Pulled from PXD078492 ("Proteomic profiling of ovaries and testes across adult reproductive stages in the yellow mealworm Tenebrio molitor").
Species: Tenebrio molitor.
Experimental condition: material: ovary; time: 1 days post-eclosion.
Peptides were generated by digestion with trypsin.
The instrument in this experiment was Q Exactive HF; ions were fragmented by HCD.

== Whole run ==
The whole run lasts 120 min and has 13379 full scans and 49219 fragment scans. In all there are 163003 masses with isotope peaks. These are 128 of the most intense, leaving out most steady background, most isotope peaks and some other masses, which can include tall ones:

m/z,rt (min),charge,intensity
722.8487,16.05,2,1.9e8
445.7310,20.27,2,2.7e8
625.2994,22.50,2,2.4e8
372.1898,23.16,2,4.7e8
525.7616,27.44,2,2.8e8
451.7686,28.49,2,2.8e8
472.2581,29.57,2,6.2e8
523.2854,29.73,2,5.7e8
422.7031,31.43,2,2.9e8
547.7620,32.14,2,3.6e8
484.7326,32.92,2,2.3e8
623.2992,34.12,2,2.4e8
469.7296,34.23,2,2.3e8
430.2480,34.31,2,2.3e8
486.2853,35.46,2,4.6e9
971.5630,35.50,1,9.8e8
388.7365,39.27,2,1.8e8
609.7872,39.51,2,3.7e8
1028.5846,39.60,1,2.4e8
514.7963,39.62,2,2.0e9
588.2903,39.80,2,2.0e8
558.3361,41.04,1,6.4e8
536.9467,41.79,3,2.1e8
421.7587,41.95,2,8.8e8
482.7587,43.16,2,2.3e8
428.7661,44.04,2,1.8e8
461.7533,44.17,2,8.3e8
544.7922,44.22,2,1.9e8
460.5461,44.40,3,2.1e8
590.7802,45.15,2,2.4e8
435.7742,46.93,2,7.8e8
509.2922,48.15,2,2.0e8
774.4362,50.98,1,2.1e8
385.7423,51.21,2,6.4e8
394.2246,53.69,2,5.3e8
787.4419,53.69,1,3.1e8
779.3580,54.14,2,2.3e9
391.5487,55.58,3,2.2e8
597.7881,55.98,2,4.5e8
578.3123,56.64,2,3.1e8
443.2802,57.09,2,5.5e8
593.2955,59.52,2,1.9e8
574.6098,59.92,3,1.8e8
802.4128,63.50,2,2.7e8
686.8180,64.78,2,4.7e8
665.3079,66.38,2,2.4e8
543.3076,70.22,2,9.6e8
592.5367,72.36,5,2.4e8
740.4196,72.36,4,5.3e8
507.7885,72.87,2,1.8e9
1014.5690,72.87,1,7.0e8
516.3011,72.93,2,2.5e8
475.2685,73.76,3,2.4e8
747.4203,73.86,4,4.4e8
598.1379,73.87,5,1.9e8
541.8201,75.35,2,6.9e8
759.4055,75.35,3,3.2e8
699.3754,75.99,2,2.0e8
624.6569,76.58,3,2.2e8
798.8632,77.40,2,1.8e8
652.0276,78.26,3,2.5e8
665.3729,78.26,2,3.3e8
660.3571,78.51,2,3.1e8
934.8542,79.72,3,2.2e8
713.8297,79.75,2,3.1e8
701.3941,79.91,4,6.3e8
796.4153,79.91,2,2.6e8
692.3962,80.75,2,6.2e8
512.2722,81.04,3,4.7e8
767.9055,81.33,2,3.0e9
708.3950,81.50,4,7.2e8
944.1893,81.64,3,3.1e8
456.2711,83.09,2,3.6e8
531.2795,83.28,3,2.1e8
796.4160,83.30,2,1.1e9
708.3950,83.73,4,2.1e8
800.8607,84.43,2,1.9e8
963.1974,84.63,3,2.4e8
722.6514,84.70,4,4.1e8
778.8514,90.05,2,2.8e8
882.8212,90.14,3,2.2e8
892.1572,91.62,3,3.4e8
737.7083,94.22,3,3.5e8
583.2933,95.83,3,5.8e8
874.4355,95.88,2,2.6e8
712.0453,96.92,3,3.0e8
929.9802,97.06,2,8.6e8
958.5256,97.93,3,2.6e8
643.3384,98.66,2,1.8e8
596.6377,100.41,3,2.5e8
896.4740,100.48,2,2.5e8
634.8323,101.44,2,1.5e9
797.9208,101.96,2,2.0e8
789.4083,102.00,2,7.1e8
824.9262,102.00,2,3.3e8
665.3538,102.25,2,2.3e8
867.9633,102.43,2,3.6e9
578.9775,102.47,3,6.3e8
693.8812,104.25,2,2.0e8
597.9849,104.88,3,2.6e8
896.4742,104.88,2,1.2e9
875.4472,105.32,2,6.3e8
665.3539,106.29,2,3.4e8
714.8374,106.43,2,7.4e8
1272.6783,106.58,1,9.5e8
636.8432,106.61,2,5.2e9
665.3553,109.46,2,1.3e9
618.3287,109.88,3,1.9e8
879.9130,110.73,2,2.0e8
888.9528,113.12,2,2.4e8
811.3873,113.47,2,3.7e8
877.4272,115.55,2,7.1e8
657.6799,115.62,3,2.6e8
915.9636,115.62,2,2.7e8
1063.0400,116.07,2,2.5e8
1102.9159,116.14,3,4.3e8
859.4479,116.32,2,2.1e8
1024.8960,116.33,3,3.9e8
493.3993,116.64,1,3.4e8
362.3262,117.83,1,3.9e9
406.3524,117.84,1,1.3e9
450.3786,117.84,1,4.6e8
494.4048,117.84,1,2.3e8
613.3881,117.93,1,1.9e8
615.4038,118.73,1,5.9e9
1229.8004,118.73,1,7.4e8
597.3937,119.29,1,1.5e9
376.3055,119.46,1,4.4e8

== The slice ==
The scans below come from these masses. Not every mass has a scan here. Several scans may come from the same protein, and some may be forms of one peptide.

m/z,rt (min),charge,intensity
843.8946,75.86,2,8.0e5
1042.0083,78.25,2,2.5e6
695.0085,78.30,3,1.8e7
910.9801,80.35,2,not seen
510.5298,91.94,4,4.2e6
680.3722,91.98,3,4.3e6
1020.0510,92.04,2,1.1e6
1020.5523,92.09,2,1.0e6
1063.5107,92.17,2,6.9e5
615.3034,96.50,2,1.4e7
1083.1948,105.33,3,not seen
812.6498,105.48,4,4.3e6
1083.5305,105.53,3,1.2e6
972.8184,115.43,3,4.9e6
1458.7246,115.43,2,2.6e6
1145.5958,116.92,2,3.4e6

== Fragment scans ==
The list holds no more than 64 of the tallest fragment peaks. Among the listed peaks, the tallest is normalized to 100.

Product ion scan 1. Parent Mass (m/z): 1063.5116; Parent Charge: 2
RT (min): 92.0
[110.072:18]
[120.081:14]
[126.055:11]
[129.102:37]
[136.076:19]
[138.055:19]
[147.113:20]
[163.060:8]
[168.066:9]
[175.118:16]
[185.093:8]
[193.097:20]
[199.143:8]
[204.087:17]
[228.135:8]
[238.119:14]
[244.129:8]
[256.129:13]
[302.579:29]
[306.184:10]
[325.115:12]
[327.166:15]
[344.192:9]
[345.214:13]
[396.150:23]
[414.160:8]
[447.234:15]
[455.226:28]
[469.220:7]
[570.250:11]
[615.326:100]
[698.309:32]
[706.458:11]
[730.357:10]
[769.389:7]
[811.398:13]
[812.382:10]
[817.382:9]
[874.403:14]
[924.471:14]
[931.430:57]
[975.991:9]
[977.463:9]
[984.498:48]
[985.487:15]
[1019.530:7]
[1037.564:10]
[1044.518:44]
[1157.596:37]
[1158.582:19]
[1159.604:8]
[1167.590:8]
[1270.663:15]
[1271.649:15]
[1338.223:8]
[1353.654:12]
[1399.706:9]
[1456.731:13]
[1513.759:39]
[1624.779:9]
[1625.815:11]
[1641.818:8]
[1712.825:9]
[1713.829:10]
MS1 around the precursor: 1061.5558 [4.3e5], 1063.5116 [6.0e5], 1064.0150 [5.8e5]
What each peak is: 110.072 (immonium H) | 129.102 (y1-H2O) | 136.076 (immonium Y) | 147.113 (y1) | 185.093 (int PS) | 228.135 (int LGG) | 238.119 (int PSA-H2O) | 256.129 (int PSA) | 325.115 (b3-H2O) | 327.166 (int PSAA) | 396.150 (b4-H2O) | 414.160 (b4) | 447.234 (y3) | 455.226 (int PSAAQ) | 469.220 (int PAHY) | 615.326 (y5) | 730.357 (y6) | 817.382 (y7) | 874.403 (y8) | 931.430 (y9) | 975.991 (y20-NH3(2+)) | 984.498 (y20(2+)) | 1044.518 (y10) | 1157.596 (y11) | 1270.663 (y12) | 1399.706 (y13) | 1456.731 (y14) | 1513.759 (y15) | 1624.779 (y16-NH3) | 1641.818 (y16)
Candidate sequences:
* (+43.01)-DPSAAQGGEIILGGSDPAHYK (probable)

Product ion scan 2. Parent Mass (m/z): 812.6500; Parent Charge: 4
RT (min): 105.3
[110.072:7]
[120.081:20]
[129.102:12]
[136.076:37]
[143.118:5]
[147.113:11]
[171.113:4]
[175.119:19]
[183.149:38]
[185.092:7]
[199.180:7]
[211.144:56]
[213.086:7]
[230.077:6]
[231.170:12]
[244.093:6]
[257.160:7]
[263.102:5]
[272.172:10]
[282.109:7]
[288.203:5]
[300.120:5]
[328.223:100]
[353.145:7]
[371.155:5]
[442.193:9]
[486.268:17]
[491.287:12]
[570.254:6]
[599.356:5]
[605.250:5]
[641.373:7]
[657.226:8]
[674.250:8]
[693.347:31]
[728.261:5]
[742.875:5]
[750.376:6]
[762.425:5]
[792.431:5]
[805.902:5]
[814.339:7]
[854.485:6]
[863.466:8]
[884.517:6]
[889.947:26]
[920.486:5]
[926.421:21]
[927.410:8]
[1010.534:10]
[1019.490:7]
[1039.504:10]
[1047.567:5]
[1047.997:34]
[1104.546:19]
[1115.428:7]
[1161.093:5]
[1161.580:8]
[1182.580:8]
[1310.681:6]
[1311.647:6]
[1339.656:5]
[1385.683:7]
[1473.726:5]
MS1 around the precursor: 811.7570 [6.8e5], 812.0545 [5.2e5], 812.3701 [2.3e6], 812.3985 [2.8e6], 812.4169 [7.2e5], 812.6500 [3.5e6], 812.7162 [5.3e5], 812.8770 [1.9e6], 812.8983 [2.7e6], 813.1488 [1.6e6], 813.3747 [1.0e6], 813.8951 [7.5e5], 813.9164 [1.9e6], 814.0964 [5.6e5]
What each peak is: 110.072 (immonium H) | 120.081 (immonium F) | 136.076 (immonium Y) | 143.118 (int LG-CO) | 171.113 (int LG) | 175.119 (y1) | 183.149 (int LP-CO) | 185.092 (a2) | 211.144 (int LP) | 213.086 (b2) | 244.093 (int GGE) | 263.102 (int DF) | 282.109 (b3-H2O) | 300.120 (b3) | 353.145 (b4-H2O) | 371.155 (b4) | 442.193 (b5) | 486.268 (y4) | 570.254 (b6) | 599.356 (y5) | 762.425 (y6) | 805.902 (y13(2+)) | 863.466 (y7) | 889.947 (y15(2+)) | 926.421 (b10) | 1010.534 (y8) | 1019.490 (y18(2+)) | 1039.504 (b11) | 1047.997 (y19(2+)) | 1104.546 (y20(2+)) | 1161.093 (y21(2+)) | 1182.580 (y10) | 1310.681 (y11) | 1473.726 (y12)
Candidate sequences:
* DPSAAQGGEIILGGSDPAHYKGDFTYLPVDR via the M+1 peak (secure)

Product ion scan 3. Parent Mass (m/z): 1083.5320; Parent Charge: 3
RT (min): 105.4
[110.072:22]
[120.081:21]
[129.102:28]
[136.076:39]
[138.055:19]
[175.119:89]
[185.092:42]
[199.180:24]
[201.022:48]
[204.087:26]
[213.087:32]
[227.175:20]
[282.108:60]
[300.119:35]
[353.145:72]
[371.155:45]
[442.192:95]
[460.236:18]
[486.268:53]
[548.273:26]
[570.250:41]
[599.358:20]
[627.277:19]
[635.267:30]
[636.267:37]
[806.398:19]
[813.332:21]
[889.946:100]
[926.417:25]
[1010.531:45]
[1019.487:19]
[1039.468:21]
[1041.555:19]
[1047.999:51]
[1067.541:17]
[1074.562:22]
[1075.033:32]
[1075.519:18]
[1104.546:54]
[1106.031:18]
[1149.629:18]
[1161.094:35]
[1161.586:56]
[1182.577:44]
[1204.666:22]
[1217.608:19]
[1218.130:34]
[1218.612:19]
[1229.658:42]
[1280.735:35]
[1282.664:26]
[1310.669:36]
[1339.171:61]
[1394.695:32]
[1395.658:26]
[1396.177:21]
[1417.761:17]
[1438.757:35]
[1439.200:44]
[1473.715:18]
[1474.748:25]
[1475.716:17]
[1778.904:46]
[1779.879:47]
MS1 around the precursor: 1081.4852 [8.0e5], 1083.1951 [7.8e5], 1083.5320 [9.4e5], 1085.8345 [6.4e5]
What each peak is: 110.072 (immonium H) | 120.081 (immonium F) | 136.076 (immonium Y) | 175.119 (y1) | 185.092 (a2) | 199.180 (int II-CO) | 213.087 (b2) | 227.175 (int II) | 282.108 (b3-H2O) | 300.119 (b3) | 353.145 (b4-H2O) | 371.155 (b4) | 442.192 (b5) | 486.268 (y4) | 570.250 (b6) | 599.358 (y5) | 627.277 (b7) | 813.332 (b9) | 889.946 (y15(2+)) | 926.417 (b10) | 1010.531 (y8) | 1019.487 (y18(2+)) | 1039.468 (y19-NH3(2+)) | 1047.999 (y19(2+)) | 1104.546 (y20(2+)) | 1161.094 (y21(2+)) | 1161.586 (y21(2+) M+1) | 1182.577 (y10) | 1217.608 (y22(2+)) | 1310.669 (y11) | 1339.171 (y25(2+)) | 1394.695 (y26-NH3(2+)) | 1473.715 (y12) | 1778.904 (y15)
Candidate sequences:
* DPSAAQGGEIILGGSDPAHYKGDFTYLPVDR via the M+2 peak (secure)

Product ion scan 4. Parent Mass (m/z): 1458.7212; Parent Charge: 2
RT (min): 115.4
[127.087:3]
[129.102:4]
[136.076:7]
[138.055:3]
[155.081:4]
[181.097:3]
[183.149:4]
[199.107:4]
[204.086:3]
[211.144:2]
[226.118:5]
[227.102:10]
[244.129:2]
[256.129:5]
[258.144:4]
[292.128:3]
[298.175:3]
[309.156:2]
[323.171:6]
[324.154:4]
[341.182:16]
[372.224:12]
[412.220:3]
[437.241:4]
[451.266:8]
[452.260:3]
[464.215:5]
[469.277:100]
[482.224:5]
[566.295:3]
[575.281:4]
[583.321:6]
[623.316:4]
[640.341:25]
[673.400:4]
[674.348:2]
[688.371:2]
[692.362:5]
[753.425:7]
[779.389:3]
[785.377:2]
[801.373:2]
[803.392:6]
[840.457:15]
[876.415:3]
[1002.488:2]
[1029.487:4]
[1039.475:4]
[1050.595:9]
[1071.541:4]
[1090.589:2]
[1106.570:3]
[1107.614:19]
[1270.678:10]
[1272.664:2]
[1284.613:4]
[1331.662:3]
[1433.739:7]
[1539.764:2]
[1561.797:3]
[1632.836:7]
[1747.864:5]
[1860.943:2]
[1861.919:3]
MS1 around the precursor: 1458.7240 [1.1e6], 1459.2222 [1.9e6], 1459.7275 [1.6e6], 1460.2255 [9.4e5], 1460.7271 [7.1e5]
What each peak is: 127.087 (a2) | 129.102 (y1-H2O) | 136.076 (immonium Y) | 155.081 (b2) | 181.097 (int PT-H2O) | 183.149 (int PL-CO) | 199.107 (int PT) | 211.144 (int PL) | 226.118 (int PQ) | 227.102 (int PE) | 256.129 (b3) | 258.144 (y2-NH3) | 292.128 (int QY) | 298.175 (int PLS) | 309.156 (int NPP) | 323.171 (int PPQ) | 324.154 (int PEP) | 372.224 (y3) | 412.220 (int PLSN) | 437.241 (int PEPL) | 451.266 (y4-H2O) | 464.215 (b5-H2O) | 469.277 (y4) | 482.224 (b5) | 566.295 (y5-NH3) | 575.281 (int PLSNY) | 583.321 (y5) | 623.316 (y6-NH3) | 640.341 (y6) | 674.348 (b7-H2O) | 688.371 (int PLSNYL) | 692.362 (b7) | 753.425 (y7) | 779.389 (b8) | 840.457 (y8) | 876.415 (b9-NH3) | 1039.475 (b10-NH3) | 1050.595 (y10) | 1090.589 (y11-NH3) | 1107.614 (y11) | 1270.678 (y12) | 1284.613 (b12) | 1433.739 (y13) | 1561.797 (y14) | 1632.836 (y15) | 1747.864 (y16) | 1860.943 (y17)
Candidate sequences:
* GPTPEPLSNYLDAQYYGPISIGNPPQK (secure)

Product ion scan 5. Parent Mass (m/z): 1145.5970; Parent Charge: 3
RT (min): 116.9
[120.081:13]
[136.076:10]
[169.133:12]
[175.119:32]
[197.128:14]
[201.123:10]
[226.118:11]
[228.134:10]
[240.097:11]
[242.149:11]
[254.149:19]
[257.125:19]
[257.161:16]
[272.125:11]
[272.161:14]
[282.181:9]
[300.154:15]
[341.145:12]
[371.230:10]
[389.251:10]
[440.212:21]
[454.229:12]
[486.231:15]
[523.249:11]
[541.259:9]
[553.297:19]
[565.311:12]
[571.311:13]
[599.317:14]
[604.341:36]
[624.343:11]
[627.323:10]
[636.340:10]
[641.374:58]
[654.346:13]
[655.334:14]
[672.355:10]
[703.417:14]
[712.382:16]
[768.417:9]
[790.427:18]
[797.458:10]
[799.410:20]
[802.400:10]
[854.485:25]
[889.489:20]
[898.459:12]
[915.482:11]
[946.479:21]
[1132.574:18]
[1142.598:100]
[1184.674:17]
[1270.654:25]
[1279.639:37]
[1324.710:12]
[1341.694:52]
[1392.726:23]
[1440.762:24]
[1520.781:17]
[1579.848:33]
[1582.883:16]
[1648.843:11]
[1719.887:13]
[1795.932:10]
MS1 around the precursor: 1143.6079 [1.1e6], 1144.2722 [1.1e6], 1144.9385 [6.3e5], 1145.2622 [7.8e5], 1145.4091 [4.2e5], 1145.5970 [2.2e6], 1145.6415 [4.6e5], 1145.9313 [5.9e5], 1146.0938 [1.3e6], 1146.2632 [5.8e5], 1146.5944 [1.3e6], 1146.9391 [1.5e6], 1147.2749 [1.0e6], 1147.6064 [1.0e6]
What each peak is: 120.081 (immonium F) | 136.076 (immonium Y) | 169.133 (int PV-CO) | 175.119 (y1) | 197.128 (int PV) | 201.123 (b2) | 226.118 (int QP) | 228.134 (int NL) | 242.149 (int LQ) | 257.125 (int QQ) | 272.125 (int VDG) | 282.181 (b3-H2O) | 454.229 (b5-H2O) | 553.297 (b6-H2O) | 565.311 (y4) | 571.311 (b6) | 627.323 (y10-NH3(2+)) | 654.346 (b7-H2O) | 672.355 (b7) | 712.382 (y5) | 768.417 (y13-H2O(2+)) | 799.410 (y6) | 946.479 (y7) | 1142.598 (y9) | 1270.654 (y10) | 1341.694 (y11) | 1440.762 (y12) | 1795.932 (y15)
Candidate sequences:
* ISVDGVTPVFYSMLQQNLVAQPVFSFYLNR via the M+2 peak (probable)

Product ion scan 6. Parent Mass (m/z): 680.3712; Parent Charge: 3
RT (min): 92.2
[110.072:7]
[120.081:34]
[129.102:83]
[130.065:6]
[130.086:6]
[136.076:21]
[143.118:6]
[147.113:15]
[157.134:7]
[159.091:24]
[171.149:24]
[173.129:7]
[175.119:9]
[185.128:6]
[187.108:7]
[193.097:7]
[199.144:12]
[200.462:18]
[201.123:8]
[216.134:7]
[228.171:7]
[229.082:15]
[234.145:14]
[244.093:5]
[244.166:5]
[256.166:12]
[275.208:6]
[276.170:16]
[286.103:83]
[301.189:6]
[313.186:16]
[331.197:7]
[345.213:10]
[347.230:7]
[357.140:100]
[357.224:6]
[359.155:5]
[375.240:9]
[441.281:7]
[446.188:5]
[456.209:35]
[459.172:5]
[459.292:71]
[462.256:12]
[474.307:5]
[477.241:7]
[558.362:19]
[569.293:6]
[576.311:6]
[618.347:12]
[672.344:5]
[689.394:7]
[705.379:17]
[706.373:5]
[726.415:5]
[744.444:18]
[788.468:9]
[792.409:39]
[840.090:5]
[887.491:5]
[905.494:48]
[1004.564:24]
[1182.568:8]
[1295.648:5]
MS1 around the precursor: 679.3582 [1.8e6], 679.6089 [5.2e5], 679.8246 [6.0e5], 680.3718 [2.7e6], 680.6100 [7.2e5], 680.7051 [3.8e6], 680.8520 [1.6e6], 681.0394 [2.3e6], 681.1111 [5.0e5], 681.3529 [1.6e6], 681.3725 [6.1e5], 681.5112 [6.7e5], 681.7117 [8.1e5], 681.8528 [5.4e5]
What each peak is: 120.081 (immonium F) | 129.102 (y1-H2O) | 130.086 (y1-NH3) | 147.113 (y1) | 159.091 (immonium W) | 275.208 (y2) | 276.170 (b2) | 313.186 (int PSK) | 345.213 (y3-NH3) | 357.224 (b3-H2O) | 375.240 (b3) | 441.281 (y4-H2O) | 459.292 (y4) | 474.307 (b4) | 558.362 (y5) | 744.444 (y6) | 1182.568 (b11) | 1295.648 (b12)
Candidate sequences:
* FKVVFDTGSSNLWVPSKK (secure)

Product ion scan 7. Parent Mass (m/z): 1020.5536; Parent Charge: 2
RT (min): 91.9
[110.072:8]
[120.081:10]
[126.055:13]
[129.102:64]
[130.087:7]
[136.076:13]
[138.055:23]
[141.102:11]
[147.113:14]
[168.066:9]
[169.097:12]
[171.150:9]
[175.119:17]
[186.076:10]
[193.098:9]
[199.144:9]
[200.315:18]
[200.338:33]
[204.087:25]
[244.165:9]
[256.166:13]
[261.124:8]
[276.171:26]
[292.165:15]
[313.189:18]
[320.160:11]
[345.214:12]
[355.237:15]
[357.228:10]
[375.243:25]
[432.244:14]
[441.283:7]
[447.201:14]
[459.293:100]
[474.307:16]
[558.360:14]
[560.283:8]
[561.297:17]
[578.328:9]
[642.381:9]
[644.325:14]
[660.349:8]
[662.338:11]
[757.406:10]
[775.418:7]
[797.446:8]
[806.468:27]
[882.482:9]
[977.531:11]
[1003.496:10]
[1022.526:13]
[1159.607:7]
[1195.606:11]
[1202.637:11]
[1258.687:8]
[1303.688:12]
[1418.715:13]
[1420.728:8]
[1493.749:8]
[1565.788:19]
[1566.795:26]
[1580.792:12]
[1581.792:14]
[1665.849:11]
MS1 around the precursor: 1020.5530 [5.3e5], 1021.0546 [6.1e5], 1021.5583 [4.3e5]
What each peak is: 120.081 (immonium F) | 129.102 (y1-H2O) | 130.087 (y1-NH3) | 147.113 (y1) | 276.171 (b2) | 313.189 (int PSK) | 345.214 (y3-NH3) | 357.228 (b3-H2O) | 375.243 (b3) | 441.283 (y4-H2O) | 459.293 (y4) | 474.307 (b4) | 558.360 (y5) | 882.482 (y16(2+)) | 1202.637 (y11) | 1303.688 (y12) | 1418.715 (y13) | 1565.788 (y14) | 1566.795 (y14 M+1) | 1580.792 (b14) | 1581.792 (b14 M+1)
Candidate sequences:
* FKVVFDTGSSNLWVPSKK via the M+1 peak (secure)

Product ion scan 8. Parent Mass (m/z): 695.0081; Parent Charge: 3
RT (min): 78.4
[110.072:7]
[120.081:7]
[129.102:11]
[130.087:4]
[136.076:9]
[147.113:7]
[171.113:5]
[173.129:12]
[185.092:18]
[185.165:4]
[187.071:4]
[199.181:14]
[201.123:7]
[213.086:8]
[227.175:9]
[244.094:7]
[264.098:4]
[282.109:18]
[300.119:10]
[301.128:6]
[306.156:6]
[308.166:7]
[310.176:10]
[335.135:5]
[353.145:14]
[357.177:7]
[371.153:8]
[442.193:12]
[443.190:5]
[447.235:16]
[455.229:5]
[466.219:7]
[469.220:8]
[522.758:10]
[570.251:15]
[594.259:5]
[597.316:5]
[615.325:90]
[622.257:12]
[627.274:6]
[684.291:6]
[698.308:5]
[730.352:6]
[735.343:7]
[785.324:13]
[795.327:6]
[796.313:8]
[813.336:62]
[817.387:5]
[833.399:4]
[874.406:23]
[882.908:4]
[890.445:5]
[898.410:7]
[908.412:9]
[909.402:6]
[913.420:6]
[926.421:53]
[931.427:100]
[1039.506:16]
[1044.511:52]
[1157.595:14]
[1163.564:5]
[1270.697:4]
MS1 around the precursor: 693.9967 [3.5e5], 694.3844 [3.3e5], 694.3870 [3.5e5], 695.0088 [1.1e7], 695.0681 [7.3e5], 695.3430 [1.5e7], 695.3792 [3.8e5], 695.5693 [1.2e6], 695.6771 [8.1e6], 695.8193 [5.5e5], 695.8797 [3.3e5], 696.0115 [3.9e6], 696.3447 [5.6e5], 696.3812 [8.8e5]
Against scan 1, this peptide measures about 43.01 Da lighter. Recurring here: scan 1's y3, y5, y6, y7, y8, y9, y10 and y11. Shifted by that mass: scan 1's b4 to 371.153.
What each peak is: 110.072 (immonium H) | 129.102 (y1-H2O) | 130.087 (y1-NH3) | 136.076 (immonium Y) | 147.113 (y1) | 171.113 (int LG) | 185.092 (a2) | 187.071 (int GE) | 199.181 (int II-CO) | 213.086 (b2) | 227.175 (int II) | 244.094 (int GGE) | 282.109 (b3-H2O) | 300.119 (b3) | 301.128 (int HY) | 306.156 (int PAH) | 308.166 (y5(2+)) | 310.176 (y2) | 353.145 (b4-H2O) | 357.177 (int GGEI) | 371.153 (b4) | 442.193 (b5) | 447.235 (y3) | 466.219 (y9(2+)) | 469.220 (int PAHY) | 522.758 (y10(2+)) | 570.251 (b6) | 615.325 (y5) | 627.274 (b7) | 684.291 (b8) | 730.352 (y6) | 795.327 (b9-H2O) | 796.313 (b9-NH3) | 813.336 (b9) | 817.387 (y7) | 874.406 (y8) | 908.412 (b10-H2O) | 909.402 (b10-NH3) | 913.420 (y9-H2O) | 926.421 (b10) | 931.427 (y9) | 1039.506 (b11) | 1044.511 (y10) | 1157.595 (y11)
Candidate sequences:
* DPSAAQGGEIILGGSDPAHYK (favoured)
* PDSAAQGGEIILGGSDPAHYK (outside chance)
The peaks leave doubt about the order of one residue pair.

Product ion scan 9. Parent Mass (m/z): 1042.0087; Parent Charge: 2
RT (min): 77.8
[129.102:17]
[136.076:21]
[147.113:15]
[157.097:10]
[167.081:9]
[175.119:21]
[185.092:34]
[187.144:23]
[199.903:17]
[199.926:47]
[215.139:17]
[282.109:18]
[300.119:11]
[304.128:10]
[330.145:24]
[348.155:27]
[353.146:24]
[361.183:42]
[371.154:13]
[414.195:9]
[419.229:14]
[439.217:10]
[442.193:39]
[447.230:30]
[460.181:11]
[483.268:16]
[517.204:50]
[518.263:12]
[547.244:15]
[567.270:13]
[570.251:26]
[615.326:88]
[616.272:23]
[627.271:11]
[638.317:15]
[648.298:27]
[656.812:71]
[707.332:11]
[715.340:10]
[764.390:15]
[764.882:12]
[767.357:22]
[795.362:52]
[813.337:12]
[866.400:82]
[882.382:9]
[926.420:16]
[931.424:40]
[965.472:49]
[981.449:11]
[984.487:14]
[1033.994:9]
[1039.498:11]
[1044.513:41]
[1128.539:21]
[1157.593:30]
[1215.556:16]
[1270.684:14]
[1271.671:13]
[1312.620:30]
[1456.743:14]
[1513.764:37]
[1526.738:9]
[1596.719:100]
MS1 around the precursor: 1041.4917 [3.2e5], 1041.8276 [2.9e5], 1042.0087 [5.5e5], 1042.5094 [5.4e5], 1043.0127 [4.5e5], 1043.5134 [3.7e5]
Relative to scan 1, the neutral mass is about 43.01 Da lighter. Recurring here: scan 1's y5, y9, y10, y11, y12, y14, y15 and y20(2+). Moved by the same mass: that scan's b4 to 371.154.
What each peak is: 129.102 (y1-H2O) | 136.076 (immonium Y) | 147.113 (y1) | 185.092 (a2) | 282.109 (b3-H2O) | 300.119 (b3) | 353.146 (b4-H2O) | 371.154 (b4) | 414.195 (a5) | 442.193 (b5) | 447.230 (y3) | 570.251 (b6) | 615.326 (y5) | 627.271 (b7) | 813.337 (b9) | 926.420 (b10) | 931.424 (y9) | 984.487 (y20(2+)) | 1039.498 (b11) | 1044.513 (y10) | 1157.593 (y11) | 1270.684 (y12) | 1456.743 (y14) | 1513.764 (y15)
Candidate sequences:
* DPSAAQGGEIILGGSDPAHYK (secure)

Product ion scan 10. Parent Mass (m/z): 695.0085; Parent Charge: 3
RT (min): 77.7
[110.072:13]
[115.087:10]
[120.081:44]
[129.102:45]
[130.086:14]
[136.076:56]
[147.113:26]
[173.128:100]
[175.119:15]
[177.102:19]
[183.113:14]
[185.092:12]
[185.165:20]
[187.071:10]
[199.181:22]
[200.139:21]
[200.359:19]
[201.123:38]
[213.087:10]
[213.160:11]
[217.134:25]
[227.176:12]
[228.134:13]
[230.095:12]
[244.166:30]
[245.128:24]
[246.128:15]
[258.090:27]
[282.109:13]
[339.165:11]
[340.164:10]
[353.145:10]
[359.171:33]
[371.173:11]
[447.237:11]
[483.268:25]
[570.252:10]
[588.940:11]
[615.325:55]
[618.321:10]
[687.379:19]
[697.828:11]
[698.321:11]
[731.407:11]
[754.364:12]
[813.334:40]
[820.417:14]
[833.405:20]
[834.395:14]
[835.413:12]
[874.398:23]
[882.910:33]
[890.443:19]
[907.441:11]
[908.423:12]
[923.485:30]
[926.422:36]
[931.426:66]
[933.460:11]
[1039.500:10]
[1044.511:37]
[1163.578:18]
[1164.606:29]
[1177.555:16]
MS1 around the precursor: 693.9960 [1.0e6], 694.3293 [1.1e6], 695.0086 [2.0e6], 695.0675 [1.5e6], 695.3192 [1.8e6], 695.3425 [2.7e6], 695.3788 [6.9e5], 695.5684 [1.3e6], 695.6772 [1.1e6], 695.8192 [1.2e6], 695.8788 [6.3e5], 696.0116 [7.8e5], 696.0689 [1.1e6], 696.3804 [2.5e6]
Same neutral mass as scan 9, at another charge and at about the same time. The peaks in common include scan 9's b9, b10, b11, y1, y3, y5, y9 and y10.
What each peak is: 110.072 (immonium H) | 129.102 (y1-H2O) | 130.086 (y1-NH3) | 136.076 (immonium Y) | 147.113 (y1) | 185.092 (a2) | 213.087 (b2) | 228.134 (int LGG) | 282.109 (b3-H2O) | 353.145 (b4-H2O) | 447.237 (y3) | 570.252 (b6) | 615.325 (y5) | 813.334 (b9) | 874.398 (y8) | 926.422 (b10) | 931.426 (y9) | 1039.500 (b11) | 1044.511 (y10)
Candidate sequences:
* DPSAAQGGEIILGGSDPAHYK (secure)

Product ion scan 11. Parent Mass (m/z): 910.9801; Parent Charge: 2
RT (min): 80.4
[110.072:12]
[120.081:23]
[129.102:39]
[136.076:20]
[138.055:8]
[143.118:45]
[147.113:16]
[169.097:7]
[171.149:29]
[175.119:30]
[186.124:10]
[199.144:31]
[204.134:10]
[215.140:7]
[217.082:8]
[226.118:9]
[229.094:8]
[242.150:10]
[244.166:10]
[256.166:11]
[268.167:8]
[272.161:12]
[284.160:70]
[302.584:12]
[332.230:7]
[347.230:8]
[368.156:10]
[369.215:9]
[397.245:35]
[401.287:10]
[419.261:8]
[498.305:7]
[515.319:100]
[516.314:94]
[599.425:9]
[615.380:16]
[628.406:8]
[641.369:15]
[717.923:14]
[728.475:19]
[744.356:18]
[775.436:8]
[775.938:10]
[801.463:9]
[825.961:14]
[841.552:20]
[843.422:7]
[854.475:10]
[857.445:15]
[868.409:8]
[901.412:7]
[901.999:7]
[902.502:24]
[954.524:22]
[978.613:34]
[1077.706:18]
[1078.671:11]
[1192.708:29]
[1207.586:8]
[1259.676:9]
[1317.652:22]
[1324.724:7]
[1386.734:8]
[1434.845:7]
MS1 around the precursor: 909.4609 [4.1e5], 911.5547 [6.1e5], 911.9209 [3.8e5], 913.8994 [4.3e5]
What each peak is: 120.081 (immonium F) | 129.102 (y1-H2O) | 147.113 (y1) | 171.149 (a2) | 199.144 (b2) | 284.160 (int VPS) | 332.230 (y2) | 419.261 (y3) | 498.305 (y4-H2O) | 516.314 (y4) | 615.380 (y5) | 801.463 (y6) | 1259.676 (y11)
Candidate sequences:
* VVFDTGSSNLWVPSK(+57.02)K (favoured)

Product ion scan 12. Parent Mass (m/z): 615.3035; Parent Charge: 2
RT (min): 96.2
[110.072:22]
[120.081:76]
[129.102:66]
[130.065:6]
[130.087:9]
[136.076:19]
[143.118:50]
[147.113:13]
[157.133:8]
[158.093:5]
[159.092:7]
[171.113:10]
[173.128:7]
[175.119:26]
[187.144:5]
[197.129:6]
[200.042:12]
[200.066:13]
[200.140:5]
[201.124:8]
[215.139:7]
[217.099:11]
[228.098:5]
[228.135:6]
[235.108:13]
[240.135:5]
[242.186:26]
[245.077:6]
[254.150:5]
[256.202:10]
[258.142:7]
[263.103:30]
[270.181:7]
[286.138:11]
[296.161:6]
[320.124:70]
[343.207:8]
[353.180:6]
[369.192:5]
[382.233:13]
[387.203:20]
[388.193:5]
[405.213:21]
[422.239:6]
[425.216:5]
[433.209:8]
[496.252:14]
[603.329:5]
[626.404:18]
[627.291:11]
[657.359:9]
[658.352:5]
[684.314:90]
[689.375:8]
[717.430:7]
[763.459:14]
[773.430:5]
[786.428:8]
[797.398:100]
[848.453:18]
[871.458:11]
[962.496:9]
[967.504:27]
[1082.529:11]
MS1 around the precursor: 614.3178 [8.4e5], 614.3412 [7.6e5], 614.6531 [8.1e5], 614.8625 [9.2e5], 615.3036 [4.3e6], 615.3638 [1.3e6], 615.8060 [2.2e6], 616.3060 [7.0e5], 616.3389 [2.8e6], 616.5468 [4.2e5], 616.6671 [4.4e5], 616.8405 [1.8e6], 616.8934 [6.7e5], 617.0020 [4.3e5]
What each peak is: 120.081 (immonium F) | 136.076 (immonium Y) | 143.118 (int GI-CO) | 158.093 (y1-NH3) | 171.113 (int GI) | 175.119 (y1) | 235.108 (a2) | 263.103 (b2) | 286.138 (int DGI) | 320.124 (b3) | 405.213 (a4) | 425.216 (y3) | 433.209 (b4) | 496.252 (y4) | 627.291 (y5) | 684.314 (y6) | 797.398 (y7) | 967.504 (y9) | 1082.529 (y10)
Candidate sequences:
* FDGILGMAYSR (secure)

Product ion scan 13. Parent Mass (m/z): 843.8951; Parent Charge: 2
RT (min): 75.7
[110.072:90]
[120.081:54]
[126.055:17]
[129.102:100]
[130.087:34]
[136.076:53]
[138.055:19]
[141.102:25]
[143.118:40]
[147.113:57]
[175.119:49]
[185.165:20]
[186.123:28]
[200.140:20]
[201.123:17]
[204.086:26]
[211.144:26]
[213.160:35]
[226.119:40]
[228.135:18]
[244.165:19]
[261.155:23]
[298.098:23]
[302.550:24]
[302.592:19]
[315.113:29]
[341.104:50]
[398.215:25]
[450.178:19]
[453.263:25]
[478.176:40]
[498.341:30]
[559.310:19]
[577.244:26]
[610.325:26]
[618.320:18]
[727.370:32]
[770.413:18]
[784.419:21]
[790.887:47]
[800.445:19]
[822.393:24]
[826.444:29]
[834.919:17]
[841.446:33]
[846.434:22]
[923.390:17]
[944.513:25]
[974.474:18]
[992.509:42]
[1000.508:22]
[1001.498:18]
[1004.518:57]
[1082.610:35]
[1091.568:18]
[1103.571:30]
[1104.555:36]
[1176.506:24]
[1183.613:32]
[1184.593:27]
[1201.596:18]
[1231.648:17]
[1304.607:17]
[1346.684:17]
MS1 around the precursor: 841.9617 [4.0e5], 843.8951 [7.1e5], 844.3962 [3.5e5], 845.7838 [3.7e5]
What each peak is: 110.072 (immonium H) | 129.102 (y1-H2O) | 130.087 (y1-NH3) | 136.076 (immonium Y) | 147.113 (y1) | 261.155 (y2) | 341.104 (b2) | 398.215 (y3) | 784.419 (y6) | 1176.506 (b9) | 1183.613 (y10) | 1346.684 (y11)
Candidate sequences:
* (+43.01)-C(+57.02)HYTNIAC(+57.02)LLHNK (favoured)

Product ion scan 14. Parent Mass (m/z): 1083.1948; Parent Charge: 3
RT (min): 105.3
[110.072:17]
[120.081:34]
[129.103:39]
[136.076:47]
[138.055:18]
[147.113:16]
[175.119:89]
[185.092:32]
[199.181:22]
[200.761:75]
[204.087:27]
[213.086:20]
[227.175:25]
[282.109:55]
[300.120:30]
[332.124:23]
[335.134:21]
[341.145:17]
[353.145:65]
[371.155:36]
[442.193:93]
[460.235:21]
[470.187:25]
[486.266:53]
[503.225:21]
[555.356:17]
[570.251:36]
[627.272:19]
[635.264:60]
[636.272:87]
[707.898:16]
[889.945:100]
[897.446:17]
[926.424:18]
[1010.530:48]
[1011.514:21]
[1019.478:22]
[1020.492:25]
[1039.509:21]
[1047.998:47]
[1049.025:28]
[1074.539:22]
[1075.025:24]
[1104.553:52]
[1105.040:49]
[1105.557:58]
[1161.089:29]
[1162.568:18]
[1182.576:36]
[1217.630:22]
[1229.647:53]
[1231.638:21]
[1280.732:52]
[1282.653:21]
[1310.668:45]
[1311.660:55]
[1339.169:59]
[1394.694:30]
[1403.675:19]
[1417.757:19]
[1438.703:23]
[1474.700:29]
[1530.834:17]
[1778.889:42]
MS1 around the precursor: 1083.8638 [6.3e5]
What each peak is: 110.072 (immonium H) | 120.081 (immonium F) | 136.076 (immonium Y) | 175.119 (y1) | 185.092 (a2) | 199.181 (int II-CO) | 213.086 (b2) | 227.175 (int II) | 282.109 (b3-H2O) | 300.120 (b3) | 353.145 (b4-H2O) | 371.155 (b4) | 442.193 (b5) | 486.266 (y4) | 570.251 (b6) | 627.272 (b7) | 889.945 (y15(2+)) | 926.424 (b10) | 1010.530 (y8) | 1011.514 (a11) | 1019.478 (y18(2+)) | 1039.509 (b11) | 1047.998 (y19(2+)) | 1104.553 (y20(2+)) | 1161.089 (y21(2+)) | 1182.576 (y10) | 1217.630 (y22(2+)) | 1310.668 (y11) | 1339.169 (y25(2+)) | 1394.694 (y26-NH3(2+)) | 1438.703 (y27(2+)) | 1778.889 (y15)
Candidate sequences:
* DPSAAQGGEIILGGSDPAHYKGDFTYLPVDR via the M+1 peak (secure)

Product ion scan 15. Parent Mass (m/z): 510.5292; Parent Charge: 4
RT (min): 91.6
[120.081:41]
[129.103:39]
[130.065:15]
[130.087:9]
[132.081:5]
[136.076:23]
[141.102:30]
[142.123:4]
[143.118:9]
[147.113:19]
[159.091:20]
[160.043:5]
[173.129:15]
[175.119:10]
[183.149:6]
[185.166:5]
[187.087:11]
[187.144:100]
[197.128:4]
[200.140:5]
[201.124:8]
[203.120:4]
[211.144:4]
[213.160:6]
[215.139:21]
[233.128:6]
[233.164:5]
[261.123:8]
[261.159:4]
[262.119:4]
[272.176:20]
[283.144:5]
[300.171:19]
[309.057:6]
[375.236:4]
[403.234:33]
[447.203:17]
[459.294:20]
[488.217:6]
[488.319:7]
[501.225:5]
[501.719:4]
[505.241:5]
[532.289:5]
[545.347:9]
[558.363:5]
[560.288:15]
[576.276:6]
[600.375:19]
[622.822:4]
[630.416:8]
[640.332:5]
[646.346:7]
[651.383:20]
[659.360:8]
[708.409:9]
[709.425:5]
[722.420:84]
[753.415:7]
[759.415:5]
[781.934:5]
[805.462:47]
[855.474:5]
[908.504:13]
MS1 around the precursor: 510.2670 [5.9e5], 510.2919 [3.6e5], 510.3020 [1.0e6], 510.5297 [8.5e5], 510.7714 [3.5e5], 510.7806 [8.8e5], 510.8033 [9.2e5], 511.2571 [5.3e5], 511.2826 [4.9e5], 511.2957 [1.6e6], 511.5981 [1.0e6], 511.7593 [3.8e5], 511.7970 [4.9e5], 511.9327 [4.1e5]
Same neutral mass as scan 6, in a different charge state. Shared peaks include that scan's b3, y1, y4 and y5.
What each peak is: 120.081 (immonium F) | 129.103 (y1-H2O) | 130.087 (y1-NH3) | 147.113 (y1) | 159.091 (immonium W) | 375.236 (b3) | 459.294 (y4) | 558.363 (y5)
Candidate sequences:
* FKVVFDTGSSNLWVPSKK (uncertain)

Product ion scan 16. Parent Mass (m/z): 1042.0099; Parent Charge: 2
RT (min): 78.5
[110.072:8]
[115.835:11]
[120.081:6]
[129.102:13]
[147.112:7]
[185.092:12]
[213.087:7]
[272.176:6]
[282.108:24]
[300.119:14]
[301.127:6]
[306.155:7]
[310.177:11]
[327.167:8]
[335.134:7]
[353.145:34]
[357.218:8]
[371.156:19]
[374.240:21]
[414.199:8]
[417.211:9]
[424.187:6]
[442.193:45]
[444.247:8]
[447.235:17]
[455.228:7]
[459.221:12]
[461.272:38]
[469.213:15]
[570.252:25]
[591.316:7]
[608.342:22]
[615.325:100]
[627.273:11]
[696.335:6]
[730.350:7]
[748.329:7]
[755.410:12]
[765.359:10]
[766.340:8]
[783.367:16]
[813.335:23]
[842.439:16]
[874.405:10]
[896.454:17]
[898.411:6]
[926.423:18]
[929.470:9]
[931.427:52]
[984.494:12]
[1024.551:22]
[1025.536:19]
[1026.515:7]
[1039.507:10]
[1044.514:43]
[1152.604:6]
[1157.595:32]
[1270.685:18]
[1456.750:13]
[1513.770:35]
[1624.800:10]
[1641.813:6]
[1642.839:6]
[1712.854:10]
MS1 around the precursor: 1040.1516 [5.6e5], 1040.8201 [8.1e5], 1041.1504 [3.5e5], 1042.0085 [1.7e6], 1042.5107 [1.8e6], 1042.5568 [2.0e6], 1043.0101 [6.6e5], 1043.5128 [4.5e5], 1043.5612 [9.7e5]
The same neutral mass as scan 10, at another charge. The peaks in common include that scan's b10, b11, y1, y3, y5, y8, y9 and y10.
What each peak is: 110.072 (immonium H) | 129.102 (y1-H2O) | 147.112 (y1) | 185.092 (a2) | 213.087 (b2) | 282.108 (b3-H2O) | 300.119 (b3) | 301.127 (int HY) | 306.155 (int PAH) | 310.177 (y2) | 327.167 (int PSAA) | 353.145 (b4-H2O) | 371.156 (b4) | 414.199 (a5) | 424.187 (b5-H2O) | 442.193 (b5) | 447.235 (y3) | 455.228 (int PSAAQ) | 570.252 (b6) | 615.325 (y5) | 627.273 (b7) | 730.350 (y6) | 813.335 (b9) | 874.405 (y8) | 926.423 (b10) | 931.427 (y9) | 984.494 (y20(2+)) | 1039.507 (b11) | 1044.514 (y10) | 1157.595 (y11) | 1270.685 (y12) | 1456.750 (y14) | 1513.770 (y15) | 1624.800 (y16-NH3) | 1641.813 (y16) | 1712.854 (y17)
Candidate sequences:
* DPSAAQGGEIILGGSDPAHYK (secure)

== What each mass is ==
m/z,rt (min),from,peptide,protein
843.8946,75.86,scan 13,(+43.01)-C(+57.02)HYTNIAC(+57.02)LLHNK (uncertain),"Peptidase A1 domain-containing protein (A0A8J6HC79), if the peptide is right"
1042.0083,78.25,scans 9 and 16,DPSAAQGGEIILGGSDPAHYK,Peptidase A1 domain-containing protein (A0A8J6HC79)
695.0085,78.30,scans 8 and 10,DPSAAQGGEIILGGSDPAHYK,Peptidase A1 domain-containing protein (A0A8J6HC79)
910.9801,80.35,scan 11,VVFDTGSSNLWVPSK(+57.02)K (uncertain),"Peptidase A1 domain-containing protein (A0A8J6HC79), if the peptide is right"
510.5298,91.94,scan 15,FKVVFDTGSSNLWVPSKK (uncertain),"Peptidase A1 domain-containing protein (A0A8J6HC79), if the peptide is right"
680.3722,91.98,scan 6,FKVVFDTGSSNLWVPSKK,Peptidase A1 domain-containing protein (A0A8J6HC79)
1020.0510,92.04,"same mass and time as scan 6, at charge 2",FKVVFDTGSSNLWVPSKK,Peptidase A1 domain-containing protein (A0A8J6HC79)
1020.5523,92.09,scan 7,FKVVFDTGSSNLWVPSKK via the M+1 peak,Peptidase A1 domain-containing protein (A0A8J6HC79)
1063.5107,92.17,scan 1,(+43.01)-DPSAAQGGEIILGGSDPAHYK,Peptidase A1 domain-containing protein (A0A8J6HC79)
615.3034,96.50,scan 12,FDGILGMAYSR,Peptidase A1 domain-containing protein (A0A8J6HC79)
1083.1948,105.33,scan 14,DPSAAQGGEIILGGSDPAHYKGDFTYLPVDR via the M+1 peak,Peptidase A1 domain-containing protein (A0A8J6HC79)
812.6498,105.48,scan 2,DPSAAQGGEIILGGSDPAHYKGDFTYLPVDR via the M+1 peak,Peptidase A1 domain-containing protein (A0A8J6HC79)
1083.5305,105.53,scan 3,DPSAAQGGEIILGGSDPAHYKGDFTYLPVDR via the M+2 peak,Peptidase A1 domain-containing protein (A0A8J6HC79)
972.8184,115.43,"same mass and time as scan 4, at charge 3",GPTPEPLSNYLDAQYYGPISIGNPPQK,Peptidase A1 domain-containing protein (A0A8J6HC79)
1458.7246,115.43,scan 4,GPTPEPLSNYLDAQYYGPISIGNPPQK,Peptidase A1 domain-containing protein (A0A8J6HC79)
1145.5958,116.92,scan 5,ISVDGVTPVFYSMLQQNLVAQPVFSFYLNR via the M+2 peak,Peptidase A1 domain-containing protein (A0A8J6HC79)

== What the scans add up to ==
- Scans 1, 2, 3, 4, 5, 6, 7, 9, 10, 12, 14 and 16: 6 peptides of Peptidase A1 domain-containing protein (GEV33_011095, A0A8J6HC79). These scans cover residues 204-248 and 323-394 of its 537 residues. Scans 8, 11, 13 and 15 may belong here too.